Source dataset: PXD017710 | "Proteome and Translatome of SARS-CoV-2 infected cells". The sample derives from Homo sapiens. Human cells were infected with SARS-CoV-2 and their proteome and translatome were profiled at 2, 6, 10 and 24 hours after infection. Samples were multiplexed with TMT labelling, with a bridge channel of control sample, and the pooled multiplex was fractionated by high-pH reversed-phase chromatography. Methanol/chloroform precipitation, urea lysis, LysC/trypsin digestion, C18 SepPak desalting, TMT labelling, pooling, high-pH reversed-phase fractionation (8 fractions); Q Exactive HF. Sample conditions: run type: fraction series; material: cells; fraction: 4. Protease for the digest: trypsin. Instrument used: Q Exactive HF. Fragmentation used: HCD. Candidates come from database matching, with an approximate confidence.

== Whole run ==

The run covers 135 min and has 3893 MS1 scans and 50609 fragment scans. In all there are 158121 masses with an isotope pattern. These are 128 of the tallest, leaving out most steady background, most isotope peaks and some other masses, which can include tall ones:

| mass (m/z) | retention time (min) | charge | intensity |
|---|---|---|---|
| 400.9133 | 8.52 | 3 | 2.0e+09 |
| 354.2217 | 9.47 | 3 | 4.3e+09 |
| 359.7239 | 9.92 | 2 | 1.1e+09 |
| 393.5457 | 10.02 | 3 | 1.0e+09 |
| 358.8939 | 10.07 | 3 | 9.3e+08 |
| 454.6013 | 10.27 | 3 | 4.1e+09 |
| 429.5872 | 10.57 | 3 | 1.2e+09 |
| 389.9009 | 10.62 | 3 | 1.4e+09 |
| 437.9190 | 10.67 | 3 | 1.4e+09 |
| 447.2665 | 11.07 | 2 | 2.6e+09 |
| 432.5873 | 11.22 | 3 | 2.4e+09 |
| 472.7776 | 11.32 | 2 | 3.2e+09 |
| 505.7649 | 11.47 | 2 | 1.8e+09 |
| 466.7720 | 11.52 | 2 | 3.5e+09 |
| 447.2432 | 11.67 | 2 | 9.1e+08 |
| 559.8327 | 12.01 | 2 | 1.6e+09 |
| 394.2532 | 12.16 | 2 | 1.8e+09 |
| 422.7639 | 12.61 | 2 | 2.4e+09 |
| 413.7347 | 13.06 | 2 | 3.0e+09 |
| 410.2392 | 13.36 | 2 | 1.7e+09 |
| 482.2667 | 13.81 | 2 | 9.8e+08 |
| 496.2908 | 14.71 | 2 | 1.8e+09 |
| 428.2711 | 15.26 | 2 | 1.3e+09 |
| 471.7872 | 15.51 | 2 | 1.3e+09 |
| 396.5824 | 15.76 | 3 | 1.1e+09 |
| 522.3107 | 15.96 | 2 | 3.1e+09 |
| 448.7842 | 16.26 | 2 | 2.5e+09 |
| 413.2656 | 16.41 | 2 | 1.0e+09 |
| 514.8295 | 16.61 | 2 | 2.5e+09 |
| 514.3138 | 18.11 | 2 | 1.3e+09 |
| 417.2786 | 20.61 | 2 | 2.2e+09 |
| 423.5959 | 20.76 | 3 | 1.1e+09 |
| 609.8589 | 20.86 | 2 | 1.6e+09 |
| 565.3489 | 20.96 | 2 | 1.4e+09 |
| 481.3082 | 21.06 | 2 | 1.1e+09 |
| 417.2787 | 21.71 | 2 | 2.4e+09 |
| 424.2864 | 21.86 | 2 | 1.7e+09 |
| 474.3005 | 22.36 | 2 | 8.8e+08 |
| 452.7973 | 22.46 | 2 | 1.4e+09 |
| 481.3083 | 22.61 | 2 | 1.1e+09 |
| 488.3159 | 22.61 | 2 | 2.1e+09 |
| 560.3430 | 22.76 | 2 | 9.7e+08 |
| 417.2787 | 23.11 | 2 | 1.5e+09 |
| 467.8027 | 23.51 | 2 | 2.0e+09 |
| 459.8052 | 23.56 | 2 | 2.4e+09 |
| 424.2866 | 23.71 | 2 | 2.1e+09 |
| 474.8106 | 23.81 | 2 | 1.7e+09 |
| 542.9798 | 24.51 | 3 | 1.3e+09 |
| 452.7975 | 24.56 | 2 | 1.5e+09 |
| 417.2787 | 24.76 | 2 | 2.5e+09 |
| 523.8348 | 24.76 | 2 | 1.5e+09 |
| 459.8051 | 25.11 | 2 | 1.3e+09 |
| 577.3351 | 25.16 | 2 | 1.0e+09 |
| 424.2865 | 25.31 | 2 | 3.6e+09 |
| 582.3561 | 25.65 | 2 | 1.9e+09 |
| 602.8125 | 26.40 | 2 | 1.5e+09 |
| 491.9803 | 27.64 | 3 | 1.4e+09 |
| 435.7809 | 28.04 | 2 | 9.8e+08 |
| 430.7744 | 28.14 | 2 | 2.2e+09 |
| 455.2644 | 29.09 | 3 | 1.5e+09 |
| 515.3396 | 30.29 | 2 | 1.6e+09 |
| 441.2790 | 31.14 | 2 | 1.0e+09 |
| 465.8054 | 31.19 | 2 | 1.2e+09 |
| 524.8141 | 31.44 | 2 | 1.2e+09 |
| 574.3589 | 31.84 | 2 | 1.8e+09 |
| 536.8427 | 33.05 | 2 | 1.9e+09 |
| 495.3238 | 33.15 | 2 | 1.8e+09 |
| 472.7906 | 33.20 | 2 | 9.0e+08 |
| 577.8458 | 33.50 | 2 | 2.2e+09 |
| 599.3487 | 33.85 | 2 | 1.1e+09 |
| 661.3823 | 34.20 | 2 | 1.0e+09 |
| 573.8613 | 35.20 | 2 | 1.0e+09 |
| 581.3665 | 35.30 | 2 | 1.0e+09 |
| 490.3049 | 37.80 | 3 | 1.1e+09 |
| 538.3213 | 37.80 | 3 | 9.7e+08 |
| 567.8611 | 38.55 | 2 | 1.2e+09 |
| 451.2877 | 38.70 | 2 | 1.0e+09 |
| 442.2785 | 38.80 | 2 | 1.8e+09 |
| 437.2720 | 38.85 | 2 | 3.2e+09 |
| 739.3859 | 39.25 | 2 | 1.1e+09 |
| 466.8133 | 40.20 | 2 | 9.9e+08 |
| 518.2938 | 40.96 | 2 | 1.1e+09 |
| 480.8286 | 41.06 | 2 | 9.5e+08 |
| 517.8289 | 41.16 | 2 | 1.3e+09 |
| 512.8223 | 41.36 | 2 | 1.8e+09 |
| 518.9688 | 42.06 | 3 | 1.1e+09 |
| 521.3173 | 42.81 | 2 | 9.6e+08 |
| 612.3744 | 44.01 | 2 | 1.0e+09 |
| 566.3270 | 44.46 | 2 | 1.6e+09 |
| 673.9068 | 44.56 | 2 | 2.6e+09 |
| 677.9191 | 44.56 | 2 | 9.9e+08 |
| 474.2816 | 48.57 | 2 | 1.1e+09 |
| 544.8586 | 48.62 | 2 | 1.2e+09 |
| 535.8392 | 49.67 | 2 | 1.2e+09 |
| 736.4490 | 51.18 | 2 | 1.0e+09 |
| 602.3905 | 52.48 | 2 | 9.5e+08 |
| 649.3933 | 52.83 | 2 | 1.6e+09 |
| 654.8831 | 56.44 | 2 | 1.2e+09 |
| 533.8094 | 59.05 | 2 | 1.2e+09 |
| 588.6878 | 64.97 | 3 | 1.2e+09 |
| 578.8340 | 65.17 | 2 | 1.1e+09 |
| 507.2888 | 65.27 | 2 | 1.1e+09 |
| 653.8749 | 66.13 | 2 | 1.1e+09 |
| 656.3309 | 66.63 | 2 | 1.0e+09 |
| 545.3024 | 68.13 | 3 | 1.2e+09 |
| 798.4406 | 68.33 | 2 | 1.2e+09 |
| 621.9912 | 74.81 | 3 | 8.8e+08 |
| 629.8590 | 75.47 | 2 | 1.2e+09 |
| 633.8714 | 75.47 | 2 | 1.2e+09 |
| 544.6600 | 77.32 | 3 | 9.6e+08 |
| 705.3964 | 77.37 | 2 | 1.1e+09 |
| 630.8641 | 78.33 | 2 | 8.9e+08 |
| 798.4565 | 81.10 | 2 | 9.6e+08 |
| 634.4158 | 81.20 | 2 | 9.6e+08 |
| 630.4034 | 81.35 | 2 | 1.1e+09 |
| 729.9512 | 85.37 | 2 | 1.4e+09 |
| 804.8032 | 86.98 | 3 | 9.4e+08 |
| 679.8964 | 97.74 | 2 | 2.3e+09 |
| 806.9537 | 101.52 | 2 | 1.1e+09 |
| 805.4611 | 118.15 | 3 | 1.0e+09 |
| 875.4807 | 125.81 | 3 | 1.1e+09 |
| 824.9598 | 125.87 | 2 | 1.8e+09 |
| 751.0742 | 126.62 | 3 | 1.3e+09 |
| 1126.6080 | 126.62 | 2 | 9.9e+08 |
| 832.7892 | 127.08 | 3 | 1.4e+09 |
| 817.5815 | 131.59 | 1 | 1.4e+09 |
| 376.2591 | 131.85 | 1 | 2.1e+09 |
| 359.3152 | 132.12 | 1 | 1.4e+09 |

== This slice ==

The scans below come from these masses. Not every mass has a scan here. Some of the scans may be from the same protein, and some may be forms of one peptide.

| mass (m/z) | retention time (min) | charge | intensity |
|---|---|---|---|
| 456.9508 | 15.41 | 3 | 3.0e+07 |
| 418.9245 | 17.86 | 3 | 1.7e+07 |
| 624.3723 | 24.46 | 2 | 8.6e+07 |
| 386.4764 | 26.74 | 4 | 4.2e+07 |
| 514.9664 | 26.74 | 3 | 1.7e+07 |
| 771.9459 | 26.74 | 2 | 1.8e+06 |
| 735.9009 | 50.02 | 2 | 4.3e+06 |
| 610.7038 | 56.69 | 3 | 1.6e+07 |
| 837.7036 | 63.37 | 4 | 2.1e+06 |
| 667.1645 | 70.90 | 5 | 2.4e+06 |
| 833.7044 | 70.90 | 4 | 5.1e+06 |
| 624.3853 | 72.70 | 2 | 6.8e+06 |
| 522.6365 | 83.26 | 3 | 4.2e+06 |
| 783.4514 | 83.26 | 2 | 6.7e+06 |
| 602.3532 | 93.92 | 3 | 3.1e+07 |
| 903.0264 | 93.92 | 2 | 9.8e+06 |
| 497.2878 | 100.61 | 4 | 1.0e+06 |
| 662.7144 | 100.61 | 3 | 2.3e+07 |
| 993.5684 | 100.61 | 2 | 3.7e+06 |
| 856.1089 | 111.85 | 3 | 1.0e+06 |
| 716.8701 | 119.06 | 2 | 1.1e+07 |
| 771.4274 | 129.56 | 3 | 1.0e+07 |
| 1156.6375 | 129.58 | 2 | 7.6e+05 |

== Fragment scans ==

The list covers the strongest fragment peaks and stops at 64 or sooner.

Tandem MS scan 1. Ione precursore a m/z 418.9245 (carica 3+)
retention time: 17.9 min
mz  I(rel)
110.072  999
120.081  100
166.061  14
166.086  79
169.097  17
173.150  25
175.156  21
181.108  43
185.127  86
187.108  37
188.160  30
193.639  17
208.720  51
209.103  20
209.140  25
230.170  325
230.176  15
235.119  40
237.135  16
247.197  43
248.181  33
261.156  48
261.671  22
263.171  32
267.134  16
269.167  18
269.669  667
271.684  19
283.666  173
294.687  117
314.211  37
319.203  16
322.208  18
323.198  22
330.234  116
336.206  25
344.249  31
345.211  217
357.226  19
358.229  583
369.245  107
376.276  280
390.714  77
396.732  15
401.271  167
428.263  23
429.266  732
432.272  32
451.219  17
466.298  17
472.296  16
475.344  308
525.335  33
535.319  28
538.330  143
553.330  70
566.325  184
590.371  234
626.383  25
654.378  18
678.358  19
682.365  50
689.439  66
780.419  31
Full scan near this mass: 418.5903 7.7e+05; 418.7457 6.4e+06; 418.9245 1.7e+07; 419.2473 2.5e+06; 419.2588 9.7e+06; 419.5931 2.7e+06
Assigned peaks: 376.276 [y1] | 475.344 [y2] | 590.371 [y3] | 689.439 [y4] | 358.229 [b1] | 429.266 [b2] | 566.325 [b3] | 283.666 [b3 2+] | 780.419 [b5] | 390.714 [b5 2+] | 330.234 [a1] | 401.271 [a2] | 538.330 [a3] | 181.108 [AH-CO internal] | 209.103 [AH internal] | 209.140 [HV-CO internal] | 237.135 [HV internal] | 110.072 [H immonium] | 230.170 [intact tag]
Possible identities:
1. [TMT6plex]-QAHVDVK[TMT6plex]	99%

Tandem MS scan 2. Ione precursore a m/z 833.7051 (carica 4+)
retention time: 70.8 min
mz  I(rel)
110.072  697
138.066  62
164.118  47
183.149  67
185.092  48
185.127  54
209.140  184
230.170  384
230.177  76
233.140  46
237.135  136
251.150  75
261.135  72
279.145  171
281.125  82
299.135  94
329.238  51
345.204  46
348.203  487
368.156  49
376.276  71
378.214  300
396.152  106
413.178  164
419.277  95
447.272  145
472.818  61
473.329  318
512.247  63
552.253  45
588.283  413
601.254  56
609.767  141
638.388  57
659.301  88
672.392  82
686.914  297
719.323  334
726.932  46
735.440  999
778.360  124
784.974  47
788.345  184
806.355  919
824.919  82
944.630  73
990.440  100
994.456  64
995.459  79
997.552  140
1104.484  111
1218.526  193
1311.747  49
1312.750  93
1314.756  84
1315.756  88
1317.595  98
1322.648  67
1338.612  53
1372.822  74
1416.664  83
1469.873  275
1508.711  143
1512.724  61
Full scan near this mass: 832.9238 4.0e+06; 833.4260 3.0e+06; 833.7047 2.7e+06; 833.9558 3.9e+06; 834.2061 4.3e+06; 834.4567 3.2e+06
Assigned peaks: 376.276 [y1] | 473.329 [y2] | 944.630 [y4] | 472.818 [y4 2+] | 638.388 [y7 2+] | 1372.822 [y8] | 686.914 [y8 2+] | 1469.873 [y9] | 735.440 [y9 2+] | 784.974 [y10 2+] | 588.283 [b3] | 719.323 [b4] | 806.355 [b5] | 990.440 [b7] | 1104.484 [b8] | 1218.526 [b9] | 1317.595 [b10] | 1416.664 [b11] | 726.932 [y9-NH3 2+] | 788.345 [b5-H2O] | 778.360 [a5] | 185.092 [SP internal] | 209.140 [HV-CO internal] | 237.135 [HV internal] | 251.150 [IH internal] | 281.125 [PSN-H2O internal] | 299.135 [PSN internal] | 348.203 [PIH internal] | 413.178 [PSNN internal] | 447.272 [VPIH internal] | 512.247 [PSNNV internal] | 110.072 [H immonium] | 230.170 [intact tag]
Possible identities:
1. [TMT6plex]-ENDMSPSNNVVPIHVPPTTENK[TMT6plex]PK[TMT6plex]	99%

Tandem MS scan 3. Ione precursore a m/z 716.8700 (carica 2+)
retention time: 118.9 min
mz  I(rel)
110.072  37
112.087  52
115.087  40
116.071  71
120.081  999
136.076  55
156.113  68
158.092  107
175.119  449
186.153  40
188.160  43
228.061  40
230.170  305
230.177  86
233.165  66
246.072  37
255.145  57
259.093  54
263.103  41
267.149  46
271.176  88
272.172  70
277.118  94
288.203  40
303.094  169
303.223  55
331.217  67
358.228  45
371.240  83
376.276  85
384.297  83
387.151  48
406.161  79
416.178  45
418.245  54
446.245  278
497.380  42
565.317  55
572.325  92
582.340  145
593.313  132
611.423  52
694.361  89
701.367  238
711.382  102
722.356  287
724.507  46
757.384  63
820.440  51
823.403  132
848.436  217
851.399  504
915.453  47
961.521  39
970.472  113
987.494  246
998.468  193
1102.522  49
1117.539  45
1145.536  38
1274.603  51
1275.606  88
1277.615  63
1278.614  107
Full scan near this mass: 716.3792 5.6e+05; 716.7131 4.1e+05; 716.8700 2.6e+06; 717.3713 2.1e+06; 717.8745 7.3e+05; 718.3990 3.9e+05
Assigned peaks: 175.119 [y1] | 288.203 [y2] | 582.340 [y4] | 711.382 [y5] | 987.494 [y7] | 1102.522 [y8] | 331.217 [b1] | 446.245 [b2] | 593.313 [b3] | 722.356 [b4] | 851.399 [b5] | 998.468 [b6] | 1145.536 [b7] | 158.092 [y1-NH3] | 271.176 [y2-NH3] | 694.361 [y5-NH3] | 823.403 [y6-NH3] | 970.472 [y7-NH3] | 303.223 [a1] | 565.317 [a3] | 1117.539 [a7] | 259.093 [EE internal] | 263.103 [DF internal] | 277.118 [FE internal] | 406.161 [FEE internal] | 112.087 [R-NH3 immonium] | 120.081 [F immonium] | 230.170 [intact tag]
Possible identities:
1. [TMT6plex]-TDFEEFFLR	99%

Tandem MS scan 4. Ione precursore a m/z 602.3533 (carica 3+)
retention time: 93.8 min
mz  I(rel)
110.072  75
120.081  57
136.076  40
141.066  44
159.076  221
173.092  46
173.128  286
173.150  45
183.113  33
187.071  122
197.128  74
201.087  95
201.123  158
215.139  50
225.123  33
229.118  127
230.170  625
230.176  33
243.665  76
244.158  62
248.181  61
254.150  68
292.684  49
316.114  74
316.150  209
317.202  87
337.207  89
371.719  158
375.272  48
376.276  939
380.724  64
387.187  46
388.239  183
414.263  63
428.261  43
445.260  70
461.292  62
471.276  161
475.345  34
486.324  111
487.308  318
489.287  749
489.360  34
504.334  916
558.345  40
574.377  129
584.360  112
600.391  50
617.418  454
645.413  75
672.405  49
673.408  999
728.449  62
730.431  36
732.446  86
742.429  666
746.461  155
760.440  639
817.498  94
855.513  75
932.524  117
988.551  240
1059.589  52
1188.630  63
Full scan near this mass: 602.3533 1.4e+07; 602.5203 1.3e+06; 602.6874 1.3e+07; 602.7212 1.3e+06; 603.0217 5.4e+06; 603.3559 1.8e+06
Assigned peaks: 376.276 [y1] | 504.334 [y2] | 617.418 [y3] | 746.461 [y4] | 817.498 [y5] | 932.524 [y6] | 317.202 [b1] | 388.239 [b2] | 489.287 [b3] | 673.408 [b5] | 760.440 [b6] | 988.551 [b8] | 1059.589 [b9] | 1188.630 [b10] | 486.324 [y2-H2O] | 487.308 [y2-NH3] | 244.158 [y2-NH3 2+] | 600.391 [y3-NH3] | 728.449 [y4-H2O] | 471.276 [b3-H2O] | 584.360 [b4-H2O] | 742.429 [b6-H2O] | 855.513 [b7-H2O] | 461.292 [a3] | 645.413 [a5] | 732.446 [a6] | 141.066 [AS-H2O internal] | 159.076 [AS internal] | 173.092 [AT internal] | 173.128 [SI-CO internal] | 183.113 [SI-H2O internal] | 187.071 [DA internal] | 197.128 [TL-H2O internal] | 201.087 [AE internal] | 201.123 [SI internal] | 215.139 [TL internal] | 229.118 [ID internal] | 316.114 [DAE internal] | 316.150 [SID internal] | 387.187 [ASID internal] | 230.170 [intact tag]
Possible identities:
1. [TMT6plex]-SATLASIDAELQK[TMT6plex]	99%

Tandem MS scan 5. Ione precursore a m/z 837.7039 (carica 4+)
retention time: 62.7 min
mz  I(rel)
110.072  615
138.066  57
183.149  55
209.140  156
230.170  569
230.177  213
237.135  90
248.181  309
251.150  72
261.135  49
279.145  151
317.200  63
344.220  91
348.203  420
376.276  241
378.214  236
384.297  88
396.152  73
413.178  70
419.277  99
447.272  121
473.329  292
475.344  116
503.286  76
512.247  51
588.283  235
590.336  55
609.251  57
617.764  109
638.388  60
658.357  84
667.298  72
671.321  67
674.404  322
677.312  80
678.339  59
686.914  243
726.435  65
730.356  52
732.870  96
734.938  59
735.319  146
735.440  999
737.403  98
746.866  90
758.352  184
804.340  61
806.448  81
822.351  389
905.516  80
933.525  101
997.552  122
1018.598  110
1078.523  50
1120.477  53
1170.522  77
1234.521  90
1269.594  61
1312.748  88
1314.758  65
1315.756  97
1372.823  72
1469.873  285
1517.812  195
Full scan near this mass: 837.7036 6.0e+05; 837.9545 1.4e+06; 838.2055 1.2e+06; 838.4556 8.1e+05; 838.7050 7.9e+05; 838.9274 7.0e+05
Against scan 2, this peptide measures about 16.00 Da heavier. Recurring here: that scan's b3, y1, y2, y7 2+, y8, y8 2+, y9 and y9 2+. Shifted by that mass: that scan's b4 to 735.319, b5 to 822.351, b8 to 1120.477, b9 to 1234.521.
Assigned peaks: 376.276 [y1] | 473.329 [y2] | 638.388 [y7 2+] | 1372.823 [y8] | 686.914 [y8 2+] | 1469.873 [y9] | 735.440 [y9 2+] | 588.283 [b3] | 735.319 [b4] | 822.351 [b5] | 1120.477 [b8] | 1234.521 [b9] | 726.435 [y9-H2O 2+] | 671.321 [b4-CH4SO] | 758.352 [b5-CH4SO] | 804.340 [b5-H2O] | 1170.522 [b9-CH4SO] | 1269.594 [b10-CH4SO] | 209.140 [HV-CO internal] | 237.135 [HV internal] | 251.150 [IH internal] | 348.203 [PIH internal] | 413.178 [PSNN internal] | 447.272 [VPIH internal] | 512.247 [PSNNV internal] | 110.072 [H immonium] | 230.170 [intact tag]
Possible identities:
1. [TMT6plex]-ENDM[Oxidation]SPSNNVVPIHVPPTTENK[TMT6plex]PK[TMT6plex]	90%

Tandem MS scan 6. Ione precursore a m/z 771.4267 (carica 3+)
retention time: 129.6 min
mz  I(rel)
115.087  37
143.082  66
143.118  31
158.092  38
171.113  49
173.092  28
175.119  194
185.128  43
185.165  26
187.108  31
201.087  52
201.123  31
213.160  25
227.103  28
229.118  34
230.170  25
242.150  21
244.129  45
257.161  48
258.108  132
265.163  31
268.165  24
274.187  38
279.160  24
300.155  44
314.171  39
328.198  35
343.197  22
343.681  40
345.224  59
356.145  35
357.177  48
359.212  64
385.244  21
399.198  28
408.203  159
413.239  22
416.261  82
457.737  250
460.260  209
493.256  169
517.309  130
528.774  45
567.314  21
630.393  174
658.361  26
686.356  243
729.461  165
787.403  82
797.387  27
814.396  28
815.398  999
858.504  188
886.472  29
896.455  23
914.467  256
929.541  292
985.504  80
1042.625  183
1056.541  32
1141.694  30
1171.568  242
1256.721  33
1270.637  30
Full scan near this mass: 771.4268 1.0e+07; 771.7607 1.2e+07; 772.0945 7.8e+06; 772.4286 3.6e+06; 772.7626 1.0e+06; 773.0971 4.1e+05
Assigned peaks: 175.119 [y1] | 274.187 [y2] | 345.224 [y3] | 416.261 [y4] | 517.309 [y5] | 630.393 [y6] | 729.461 [y7] | 858.504 [y8] | 929.541 [y9] | 1042.625 [y10] | 1141.694 [y11] | 1256.721 [y12] | 359.212 [b1] | 460.260 [b2] | 686.356 [b4] | 815.398 [b5] | 914.467 [b6] | 985.504 [b7] | 1056.541 [b8] | 1171.568 [b9] | 1270.637 [b10] | 158.092 [y1-NH3] | 257.161 [y2-NH3] | 328.198 [y3-NH3] | 797.387 [b5-H2O] | 896.455 [b6-H2O] | 658.361 [a4] | 787.403 [a5] | 886.472 [a6] | 115.087 [AA-CO internal] | 143.082 [AA internal] | 143.118 [VA-CO internal] | 171.113 [VA internal] | 173.092 [TA internal] | 185.128 [LA internal] | 185.165 [VL-CO internal] | 201.087 [AE internal] | 201.123 [EV-CO internal] | 213.160 [VL internal] | 227.103 [PE internal] | 229.118 [EV internal] | 242.150 [VAA internal] | 244.129 [TAA internal] | 258.108 [AAD internal] | 300.155 [EVA internal] | 314.171 [LAE internal] | 343.197 [TAAV internal] | 356.145 [PEE internal] | 357.177 [VAAD internal] | 385.244 [VITA internal] | 413.239 [VLAE internal] | 230.170 [intact tag]
Possible identities:
1. [TMT6plex]-ETPEEVAADVLAEVITAAVR	99%

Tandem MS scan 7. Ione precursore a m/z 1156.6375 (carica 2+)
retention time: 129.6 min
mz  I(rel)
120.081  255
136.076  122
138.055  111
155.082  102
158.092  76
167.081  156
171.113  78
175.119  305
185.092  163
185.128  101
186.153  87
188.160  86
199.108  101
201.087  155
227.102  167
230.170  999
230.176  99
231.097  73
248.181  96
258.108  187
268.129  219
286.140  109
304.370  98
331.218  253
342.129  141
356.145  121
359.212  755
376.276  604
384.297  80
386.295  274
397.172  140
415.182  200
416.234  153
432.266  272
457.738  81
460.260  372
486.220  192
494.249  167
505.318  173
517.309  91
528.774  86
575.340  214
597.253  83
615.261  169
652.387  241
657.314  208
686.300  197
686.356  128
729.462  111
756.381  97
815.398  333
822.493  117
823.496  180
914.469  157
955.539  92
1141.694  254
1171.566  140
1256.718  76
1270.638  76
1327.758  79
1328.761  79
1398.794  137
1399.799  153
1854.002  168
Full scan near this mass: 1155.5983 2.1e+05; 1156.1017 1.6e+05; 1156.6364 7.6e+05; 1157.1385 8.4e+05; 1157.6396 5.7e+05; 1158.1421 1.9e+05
Same neutral mass as scan 6, at another charge and at about the same time. Recurring here: that scan's b6, b9, b10, y1, y5, y7, y11 and y12.
Assigned peaks: 175.119 [y1] | 517.309 [y5] | 729.462 [y7] | 1141.694 [y11] | 1256.718 [y12] | 1327.758 [y13] | 1398.794 [y14] | 359.212 [b1] | 460.260 [b2] | 686.356 [b4] | 815.398 [b5] | 914.469 [b6] | 1171.566 [b9] | 1270.638 [b10] | 158.092 [y1-NH3] | 331.218 [a1] | 432.266 [a2] | 258.108 [AAD internal] | 286.140 [ADV internal] | 356.145 [PEE internal] | 230.170 [intact tag] | 1328.761 [y13 isotope] | 1399.799 [y14 isotope]
Possible identities:
1. [TMT6plex]-ETPEEVAADVLAEVITAAVR	99%

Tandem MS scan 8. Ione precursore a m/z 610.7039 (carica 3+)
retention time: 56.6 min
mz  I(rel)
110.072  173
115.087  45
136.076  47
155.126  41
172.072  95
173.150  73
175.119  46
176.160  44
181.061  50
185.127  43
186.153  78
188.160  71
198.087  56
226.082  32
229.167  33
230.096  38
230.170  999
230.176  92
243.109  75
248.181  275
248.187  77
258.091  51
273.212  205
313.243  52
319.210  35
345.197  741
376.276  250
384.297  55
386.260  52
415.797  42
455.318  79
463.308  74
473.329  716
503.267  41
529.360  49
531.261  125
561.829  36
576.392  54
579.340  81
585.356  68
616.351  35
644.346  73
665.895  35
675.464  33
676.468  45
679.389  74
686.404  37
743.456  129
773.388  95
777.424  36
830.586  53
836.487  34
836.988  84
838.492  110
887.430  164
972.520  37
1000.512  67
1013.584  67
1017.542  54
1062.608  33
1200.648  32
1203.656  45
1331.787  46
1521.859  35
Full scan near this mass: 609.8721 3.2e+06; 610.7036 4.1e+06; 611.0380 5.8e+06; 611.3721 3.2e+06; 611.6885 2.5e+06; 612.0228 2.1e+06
Assigned peaks: 376.276 [y1] | 473.329 [y2] | 830.586 [y3] | 415.797 [y3 2+] | 529.360 [y5 2+] | 743.456 [y9 2+] | 345.197 [b1] | 531.261 [b3] | 644.346 [b4] | 773.388 [b5] | 887.430 [b6] | 1000.512 [b7] | 679.389 [b8 2+] | 455.318 [y2-H2O] | 503.267 [a3] | 616.351 [a4] | 972.520 [a7] | 230.170 [intact tag]
Possible identities:
1. [TMT6plex]-N[Deamidated]GELENIK[TMT6plex]PK[TMT6plex]	99%

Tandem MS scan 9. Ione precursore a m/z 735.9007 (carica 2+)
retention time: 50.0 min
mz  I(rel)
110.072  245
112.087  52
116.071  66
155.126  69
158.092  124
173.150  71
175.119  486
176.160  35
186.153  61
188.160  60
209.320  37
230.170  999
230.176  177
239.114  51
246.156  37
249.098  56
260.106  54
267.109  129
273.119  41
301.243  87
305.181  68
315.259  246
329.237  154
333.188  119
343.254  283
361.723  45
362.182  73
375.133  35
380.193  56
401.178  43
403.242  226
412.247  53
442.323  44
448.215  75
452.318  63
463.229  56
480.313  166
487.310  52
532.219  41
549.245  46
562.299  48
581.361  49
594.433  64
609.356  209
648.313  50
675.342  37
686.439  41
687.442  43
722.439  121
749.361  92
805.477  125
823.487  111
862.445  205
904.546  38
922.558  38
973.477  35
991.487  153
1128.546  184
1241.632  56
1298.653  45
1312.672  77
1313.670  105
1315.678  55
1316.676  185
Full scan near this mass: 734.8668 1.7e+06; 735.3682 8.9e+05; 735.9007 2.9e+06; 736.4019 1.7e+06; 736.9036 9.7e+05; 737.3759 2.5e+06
Assigned peaks: 175.119 [y1] | 549.245 [y4] | 648.313 [y5] | 749.361 [y6] | 862.445 [y7] | 991.487 [y8] | 1128.546 [y9] | 343.254 [b1] | 480.313 [b2] | 609.356 [b3] | 722.439 [b4] | 823.487 [b5] | 412.247 [b5 2+] | 922.558 [b6] | 158.092 [y1-NH3] | 273.119 [y2-NH3] | 401.178 [y3-NH3] | 532.219 [y4-NH3] | 973.477 [y8-H2O] | 805.477 [b5-H2O] | 403.242 [b5-H2O 2+] | 904.546 [b6-H2O] | 315.259 [a1] | 452.318 [a2] | 581.361 [a3] | 239.114 [HE-CO internal] | 249.098 [HE-H2O internal] | 260.106 [MQ internal] | 267.109 [HE internal] | 362.182 [HEL-H2O internal] | 375.133 [MQD internal] | 380.193 [HEL internal] | 110.072 [H immonium] | 112.087 [R-NH3 immonium] | 230.170 [intact tag]
Possible identities:
1. [TMT6plex]-LHELTVMQDR	99%

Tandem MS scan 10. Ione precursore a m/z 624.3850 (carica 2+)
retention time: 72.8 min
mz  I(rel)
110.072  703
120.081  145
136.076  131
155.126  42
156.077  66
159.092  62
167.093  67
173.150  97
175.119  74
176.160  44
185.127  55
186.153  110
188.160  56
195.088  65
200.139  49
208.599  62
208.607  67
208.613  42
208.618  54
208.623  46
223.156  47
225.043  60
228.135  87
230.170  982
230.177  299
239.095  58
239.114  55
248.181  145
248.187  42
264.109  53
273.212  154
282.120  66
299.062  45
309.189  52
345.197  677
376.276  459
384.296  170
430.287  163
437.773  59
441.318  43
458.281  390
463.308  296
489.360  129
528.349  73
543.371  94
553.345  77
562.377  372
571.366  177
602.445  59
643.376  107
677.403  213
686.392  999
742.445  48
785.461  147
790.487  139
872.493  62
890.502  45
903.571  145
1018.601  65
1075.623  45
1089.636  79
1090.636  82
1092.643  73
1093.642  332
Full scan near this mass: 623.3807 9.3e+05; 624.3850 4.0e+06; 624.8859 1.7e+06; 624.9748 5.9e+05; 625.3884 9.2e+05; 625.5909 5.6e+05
Assigned peaks: 376.276 [y1] | 463.308 [y2] | 562.377 [y3] | 677.403 [y4] | 790.487 [y5] | 903.571 [y6] | 345.197 [b1] | 458.281 [b2] | 571.366 [b3] | 686.392 [b4] | 785.461 [b5] | 872.493 [b6] | 430.287 [a2] | 543.371 [a3] | 230.170 [intact tag]
Possible identities:
1. [TMT6plex]-DLLDVSK[TMT6plex]	99%

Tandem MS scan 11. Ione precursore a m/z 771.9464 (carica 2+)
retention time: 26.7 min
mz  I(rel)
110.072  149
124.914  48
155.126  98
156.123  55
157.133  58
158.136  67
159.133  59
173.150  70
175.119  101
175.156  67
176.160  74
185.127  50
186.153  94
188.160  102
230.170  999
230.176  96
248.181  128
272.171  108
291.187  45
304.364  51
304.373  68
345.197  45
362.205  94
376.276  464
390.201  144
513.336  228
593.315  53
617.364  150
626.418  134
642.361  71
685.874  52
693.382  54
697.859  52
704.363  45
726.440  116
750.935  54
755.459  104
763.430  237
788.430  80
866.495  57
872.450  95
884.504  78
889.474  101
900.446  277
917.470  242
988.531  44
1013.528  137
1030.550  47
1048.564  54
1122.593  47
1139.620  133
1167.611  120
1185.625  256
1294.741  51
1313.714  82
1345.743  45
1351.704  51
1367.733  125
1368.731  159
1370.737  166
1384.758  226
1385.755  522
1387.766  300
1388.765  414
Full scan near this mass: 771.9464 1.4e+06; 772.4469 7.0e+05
Assigned peaks: 376.276 [y1] | 513.336 [y2] | 626.418 [y3] | 755.459 [y4] | 884.504 [y5] | 390.201 [b1] | 788.430 [b4] | 917.470 [b5] | 1030.550 [b6] | 1167.611 [b7] | 866.495 [y5-H2O] | 642.361 [b3-NH3] | 900.446 [b5-NH3] | 1013.528 [b6-NH3] | 362.205 [a1] | 889.474 [a5] | 1139.620 [a7] | 763.430 [precursor-NH3 2+] | 110.072 [H immonium] | 230.170 [intact tag]
Possible identities:
1. [TMT6plex]-C[Carbamidomethyl]LREEIHK[TMT6plex]	99%

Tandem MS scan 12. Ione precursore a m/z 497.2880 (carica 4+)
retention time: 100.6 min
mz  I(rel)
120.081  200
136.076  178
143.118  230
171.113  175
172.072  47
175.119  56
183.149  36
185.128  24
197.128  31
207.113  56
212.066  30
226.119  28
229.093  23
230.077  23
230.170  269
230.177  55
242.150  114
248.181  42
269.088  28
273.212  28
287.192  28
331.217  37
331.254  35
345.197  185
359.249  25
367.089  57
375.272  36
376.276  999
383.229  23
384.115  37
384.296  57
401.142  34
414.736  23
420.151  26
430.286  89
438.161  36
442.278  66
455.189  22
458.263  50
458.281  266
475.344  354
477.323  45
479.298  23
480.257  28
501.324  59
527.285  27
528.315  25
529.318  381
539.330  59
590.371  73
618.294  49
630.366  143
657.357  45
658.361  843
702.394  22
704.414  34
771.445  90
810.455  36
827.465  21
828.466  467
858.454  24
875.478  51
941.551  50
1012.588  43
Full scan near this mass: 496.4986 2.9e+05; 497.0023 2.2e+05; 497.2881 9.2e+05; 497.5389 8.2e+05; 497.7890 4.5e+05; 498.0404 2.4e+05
Assigned peaks: 376.276 [y1] | 475.344 [y2] | 590.371 [y3] | 704.414 [y4] | 875.478 [y6] | 345.197 [b1] | 458.281 [b2] | 529.318 [b3] | 658.361 [b4] | 771.445 [b5] | 828.466 [b6] | 941.551 [b7] | 1012.588 [b8] | 359.249 [y1-NH3] | 858.454 [y6-NH3] | 810.455 [b6-H2O] | 430.286 [a2] | 501.324 [a3] | 630.366 [a4] | 143.118 [IG-CO internal] | 171.113 [IG internal] | 172.072 [GN internal] | 185.128 [LA internal] | 229.093 [NN internal] | 230.077 [ND internal] | 242.150 [GIA internal] | 401.142 [GNND internal] | 230.170 [intact tag]
Possible identities:
1. [TMT6plex]-DLAEIGIAVGNNDVK[TMT6plex]	99%

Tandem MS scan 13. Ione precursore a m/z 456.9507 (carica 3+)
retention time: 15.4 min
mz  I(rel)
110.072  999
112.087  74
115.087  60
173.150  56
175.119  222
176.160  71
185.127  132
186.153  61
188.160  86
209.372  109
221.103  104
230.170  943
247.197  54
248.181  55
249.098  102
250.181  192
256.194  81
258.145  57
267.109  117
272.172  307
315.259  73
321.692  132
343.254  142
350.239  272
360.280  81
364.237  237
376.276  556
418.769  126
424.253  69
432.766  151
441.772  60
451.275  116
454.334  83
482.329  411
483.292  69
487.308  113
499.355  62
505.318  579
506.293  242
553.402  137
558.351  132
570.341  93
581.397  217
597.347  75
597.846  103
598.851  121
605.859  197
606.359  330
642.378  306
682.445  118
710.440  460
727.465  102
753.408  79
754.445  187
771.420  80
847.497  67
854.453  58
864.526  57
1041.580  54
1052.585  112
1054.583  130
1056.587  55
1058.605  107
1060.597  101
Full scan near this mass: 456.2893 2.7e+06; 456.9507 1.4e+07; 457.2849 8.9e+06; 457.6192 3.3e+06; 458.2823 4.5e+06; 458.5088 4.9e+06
Assigned peaks: 376.276 [y1] | 505.318 [y2] | 642.378 [y3] | 321.692 [y3 2+] | 771.420 [y4] | 343.254 [b1] | 499.355 [b2] | 250.181 [b2 2+] | 727.465 [b4] | 364.237 [b4 2+] | 864.526 [b5] | 432.766 [b5 2+] | 487.308 [y2-H2O] | 753.408 [y4-H2O] | 482.329 [b2-NH3] | 581.397 [b3-NH3] | 710.440 [b4-NH3] | 847.497 [b5-NH3] | 424.253 [b5-NH3 2+] | 315.259 [a1] | 451.275 [precursor-NH3 3+] | 249.098 [EH-H2O internal] | 267.109 [EH internal] | 110.072 [H immonium] | 112.087 [R-NH3 immonium] | 230.170 [intact tag]
Possible identities:
1. [TMT6plex]-LRVEHEK[TMT6plex]	99%

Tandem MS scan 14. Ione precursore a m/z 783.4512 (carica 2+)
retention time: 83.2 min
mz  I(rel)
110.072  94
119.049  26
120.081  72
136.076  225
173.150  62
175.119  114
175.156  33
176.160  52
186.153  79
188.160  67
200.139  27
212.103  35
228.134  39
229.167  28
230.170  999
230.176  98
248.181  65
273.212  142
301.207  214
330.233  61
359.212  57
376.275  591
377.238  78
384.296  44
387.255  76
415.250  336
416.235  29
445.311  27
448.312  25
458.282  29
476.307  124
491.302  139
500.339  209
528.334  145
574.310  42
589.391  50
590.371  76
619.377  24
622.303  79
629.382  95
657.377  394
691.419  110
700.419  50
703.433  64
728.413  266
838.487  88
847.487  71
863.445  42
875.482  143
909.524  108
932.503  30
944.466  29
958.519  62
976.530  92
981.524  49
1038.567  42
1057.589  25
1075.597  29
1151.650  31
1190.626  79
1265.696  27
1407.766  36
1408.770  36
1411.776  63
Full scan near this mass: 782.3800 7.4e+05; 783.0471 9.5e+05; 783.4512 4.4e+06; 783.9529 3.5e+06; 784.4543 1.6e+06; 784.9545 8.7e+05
Assigned peaks: 376.275 [y1] | 491.302 [y2] | 590.371 [y3] | 691.419 [y4] | 838.487 [y5] | 909.524 [y6] | 1038.567 [y7] | 1151.650 [y8] | 1265.696 [y9] | 301.207 [b1] | 415.250 [b2] | 528.334 [b3] | 657.377 [b4] | 728.413 [b5] | 875.482 [b6] | 976.530 [b7] | 1075.597 [b8] | 1190.626 [b9] | 958.519 [b7-H2O] | 1057.589 [b8-H2O] | 273.212 [a1] | 387.255 [a2] | 500.339 [a3] | 629.382 [a4] | 700.419 [a5] | 847.487 [a6] | 200.139 [NL-CO internal] | 228.134 [NL internal] | 120.081 [F immonium] | 230.170 [intact tag]
Possible identities:
1. [TMT6plex]-ANLEAFTVDK[TMT6plex]	99%
Apparently also in the isolation window: [TMT6plex]-FVINYDYPNSSEDYVHR, charge 3, m/z 783.05; its peaks: 175.119 [y1] | 476.307 [b2] | 574.310 [y4] | 589.391 [b3] | 703.433 [b4] | 981.524 [b6]

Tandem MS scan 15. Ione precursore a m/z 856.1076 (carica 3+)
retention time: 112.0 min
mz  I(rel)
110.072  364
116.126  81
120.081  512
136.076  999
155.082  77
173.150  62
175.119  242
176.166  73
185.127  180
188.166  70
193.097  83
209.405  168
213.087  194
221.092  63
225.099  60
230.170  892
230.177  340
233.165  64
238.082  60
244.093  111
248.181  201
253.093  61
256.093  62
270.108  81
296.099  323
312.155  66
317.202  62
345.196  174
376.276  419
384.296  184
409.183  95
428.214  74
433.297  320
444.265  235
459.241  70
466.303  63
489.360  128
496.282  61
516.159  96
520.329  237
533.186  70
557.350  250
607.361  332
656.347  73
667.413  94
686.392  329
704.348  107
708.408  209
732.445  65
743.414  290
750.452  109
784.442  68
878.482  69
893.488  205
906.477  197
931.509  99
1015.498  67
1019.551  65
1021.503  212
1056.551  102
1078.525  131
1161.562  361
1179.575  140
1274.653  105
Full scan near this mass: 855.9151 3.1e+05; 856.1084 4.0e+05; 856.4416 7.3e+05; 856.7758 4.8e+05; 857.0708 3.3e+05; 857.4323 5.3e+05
Assigned peaks: 376.276 [y1] | 433.297 [y2] | 520.329 [y3] | 607.361 [y4] | 708.408 [y5] | 893.488 [y7] | 1056.551 [y8] | 1274.653 [y10] | 345.196 [b1] | 444.265 [b2] | 557.350 [b3] | 686.392 [b4] | 743.414 [b5] | 906.477 [b6] | 1021.503 [b7] | 1078.525 [b8] | 1179.575 [b9] | 1161.562 [b9-H2O] | 317.202 [a1] | 878.482 [a6] | 193.097 [GY-CO internal] | 221.092 [GY internal] | 120.081 [F immonium] | 136.076 [Y immonium] | 230.170 [intact tag]
Possible identities:
1. [TMT6plex]-DVLEGYN[Deamidated]GTIFAYGQTSSGK[TMT6plex]	99%

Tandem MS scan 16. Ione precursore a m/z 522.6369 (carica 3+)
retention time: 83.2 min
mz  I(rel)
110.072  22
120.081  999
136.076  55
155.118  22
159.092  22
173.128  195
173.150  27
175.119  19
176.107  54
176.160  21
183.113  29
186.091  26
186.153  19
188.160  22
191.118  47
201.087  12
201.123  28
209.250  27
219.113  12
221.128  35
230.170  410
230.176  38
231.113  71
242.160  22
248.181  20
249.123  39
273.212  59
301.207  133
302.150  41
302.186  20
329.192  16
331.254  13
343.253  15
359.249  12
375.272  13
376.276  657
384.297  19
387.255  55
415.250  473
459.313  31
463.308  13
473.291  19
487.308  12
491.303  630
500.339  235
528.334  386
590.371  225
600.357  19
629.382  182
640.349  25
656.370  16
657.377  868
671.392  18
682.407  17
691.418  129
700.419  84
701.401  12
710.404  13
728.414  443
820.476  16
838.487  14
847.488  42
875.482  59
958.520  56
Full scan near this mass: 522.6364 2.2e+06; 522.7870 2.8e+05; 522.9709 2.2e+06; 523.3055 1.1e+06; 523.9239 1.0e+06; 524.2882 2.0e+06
Same neutral mass as scan 14, at another charge and at about the same time. Shared peaks include that scan's b4, b5, b6, y1, y2, y3, y4 and y5.
Assigned peaks: 376.276 [y1] | 491.303 [y2] | 590.371 [y3] | 691.418 [y4] | 838.487 [y5] | 301.207 [b1] | 415.250 [b2] | 528.334 [b3] | 657.377 [b4] | 728.414 [b5] | 875.482 [b6] | 359.249 [y1-NH3] | 473.291 [y2-H2O] | 820.476 [y5-H2O] | 640.349 [b4-NH3] | 710.404 [b5-H2O] | 958.520 [b7-H2O] | 273.212 [a1] | 387.255 [a2] | 500.339 [a3] | 629.382 [a4] | 700.419 [a5] | 847.488 [a6] | 173.128 [TV-CO internal] | 183.113 [TV-H2O internal] | 191.118 [AF-CO internal] | 201.087 [EA internal] | 201.123 [TV internal] | 219.113 [AF internal] | 221.128 [FT-CO internal] | 231.113 [FT-H2O internal] | 249.123 [FT internal] | 120.081 [F immonium] | 230.170 [intact tag]
Possible identities:
1. [TMT6plex]-ANLEAFTVDK[TMT6plex]	99%

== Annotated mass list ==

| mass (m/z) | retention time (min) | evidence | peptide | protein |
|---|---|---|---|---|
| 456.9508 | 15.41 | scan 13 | [TMT6plex]-LRVEHEK[TMT6plex] | KIF5B |
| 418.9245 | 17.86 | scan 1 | [TMT6plex]-QAHVDVK[TMT6plex] | SUCLA2 |
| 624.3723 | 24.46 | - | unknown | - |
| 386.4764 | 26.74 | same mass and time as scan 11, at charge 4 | [TMT6plex]-C[Carbamidomethyl]LREEIHK[TMT6plex] | TMED10 |
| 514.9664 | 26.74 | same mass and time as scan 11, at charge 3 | [TMT6plex]-C[Carbamidomethyl]LREEIHK[TMT6plex] | TMED10 |
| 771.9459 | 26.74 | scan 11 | [TMT6plex]-C[Carbamidomethyl]LREEIHK[TMT6plex] | TMED10 |
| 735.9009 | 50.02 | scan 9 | [TMT6plex]-LHELTVMQDR | KIF5B |
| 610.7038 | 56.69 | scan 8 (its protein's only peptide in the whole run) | [TMT6plex]-N[Deamidated]GELENIK[TMT6plex]PK[TMT6plex] | PAFAH1B2 (rests on one peptide) |
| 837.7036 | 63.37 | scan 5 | [TMT6plex]-ENDM[Oxidation]SPSNNVVPIHVPPTTENK[TMT6plex]PK[TMT6plex] | RAB11A |
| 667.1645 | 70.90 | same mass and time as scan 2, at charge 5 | [TMT6plex]-ENDMSPSNNVVPIHVPPTTENK[TMT6plex]PK[TMT6plex] | RAB11A |
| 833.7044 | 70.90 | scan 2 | [TMT6plex]-ENDMSPSNNVVPIHVPPTTENK[TMT6plex]PK[TMT6plex] | RAB11A |
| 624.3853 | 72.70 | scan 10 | [TMT6plex]-DLLDVSK[TMT6plex] | KIF5B (or a close relative) |
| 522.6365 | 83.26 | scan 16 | [TMT6plex]-ANLEAFTVDK[TMT6plex] | KIF5B |
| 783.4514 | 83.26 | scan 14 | [TMT6plex]-ANLEAFTVDK[TMT6plex] | KIF5B |
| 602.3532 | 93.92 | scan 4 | [TMT6plex]-SATLASIDAELQK[TMT6plex] | KIF5B |
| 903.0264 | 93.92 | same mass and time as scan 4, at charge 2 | [TMT6plex]-SATLASIDAELQK[TMT6plex] | KIF5B |
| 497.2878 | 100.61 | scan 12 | [TMT6plex]-DLAEIGIAVGNNDVK[TMT6plex] | KIF5B |
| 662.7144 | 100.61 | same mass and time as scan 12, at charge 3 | [TMT6plex]-DLAEIGIAVGNNDVK[TMT6plex] | KIF5B |
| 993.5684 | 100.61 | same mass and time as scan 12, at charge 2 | [TMT6plex]-DLAEIGIAVGNNDVK[TMT6plex] | KIF5B |
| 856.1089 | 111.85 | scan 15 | [TMT6plex]-DVLEGYN[Deamidated]GTIFAYGQTSSGK[TMT6plex] | KIF5B (or a close relative) |
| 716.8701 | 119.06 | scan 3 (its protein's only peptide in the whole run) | [TMT6plex]-TDFEEFFLR | UQCC1 (rests on one peptide) |
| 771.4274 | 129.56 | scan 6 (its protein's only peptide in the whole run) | [TMT6plex]-ETPEEVAADVLAEVITAAVR | AKAP8 (rests on one peptide) |
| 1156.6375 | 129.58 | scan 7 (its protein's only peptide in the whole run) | [TMT6plex]-ETPEEVAADVLAEVITAAVR | AKAP8 (rests on one peptide) |

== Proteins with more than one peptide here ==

- Scans 4, 9, 10, 12, 13, 14, 15 and 16: 7 peptides of Kinesin-1 heavy chain (KIF5B, P33176). These scans cover residues 72-91, 144-150, 385-394, 527-539, 561-575, 747-753 and 765-774 of its 963 residues. 2 of the peptides could also come from a close relative.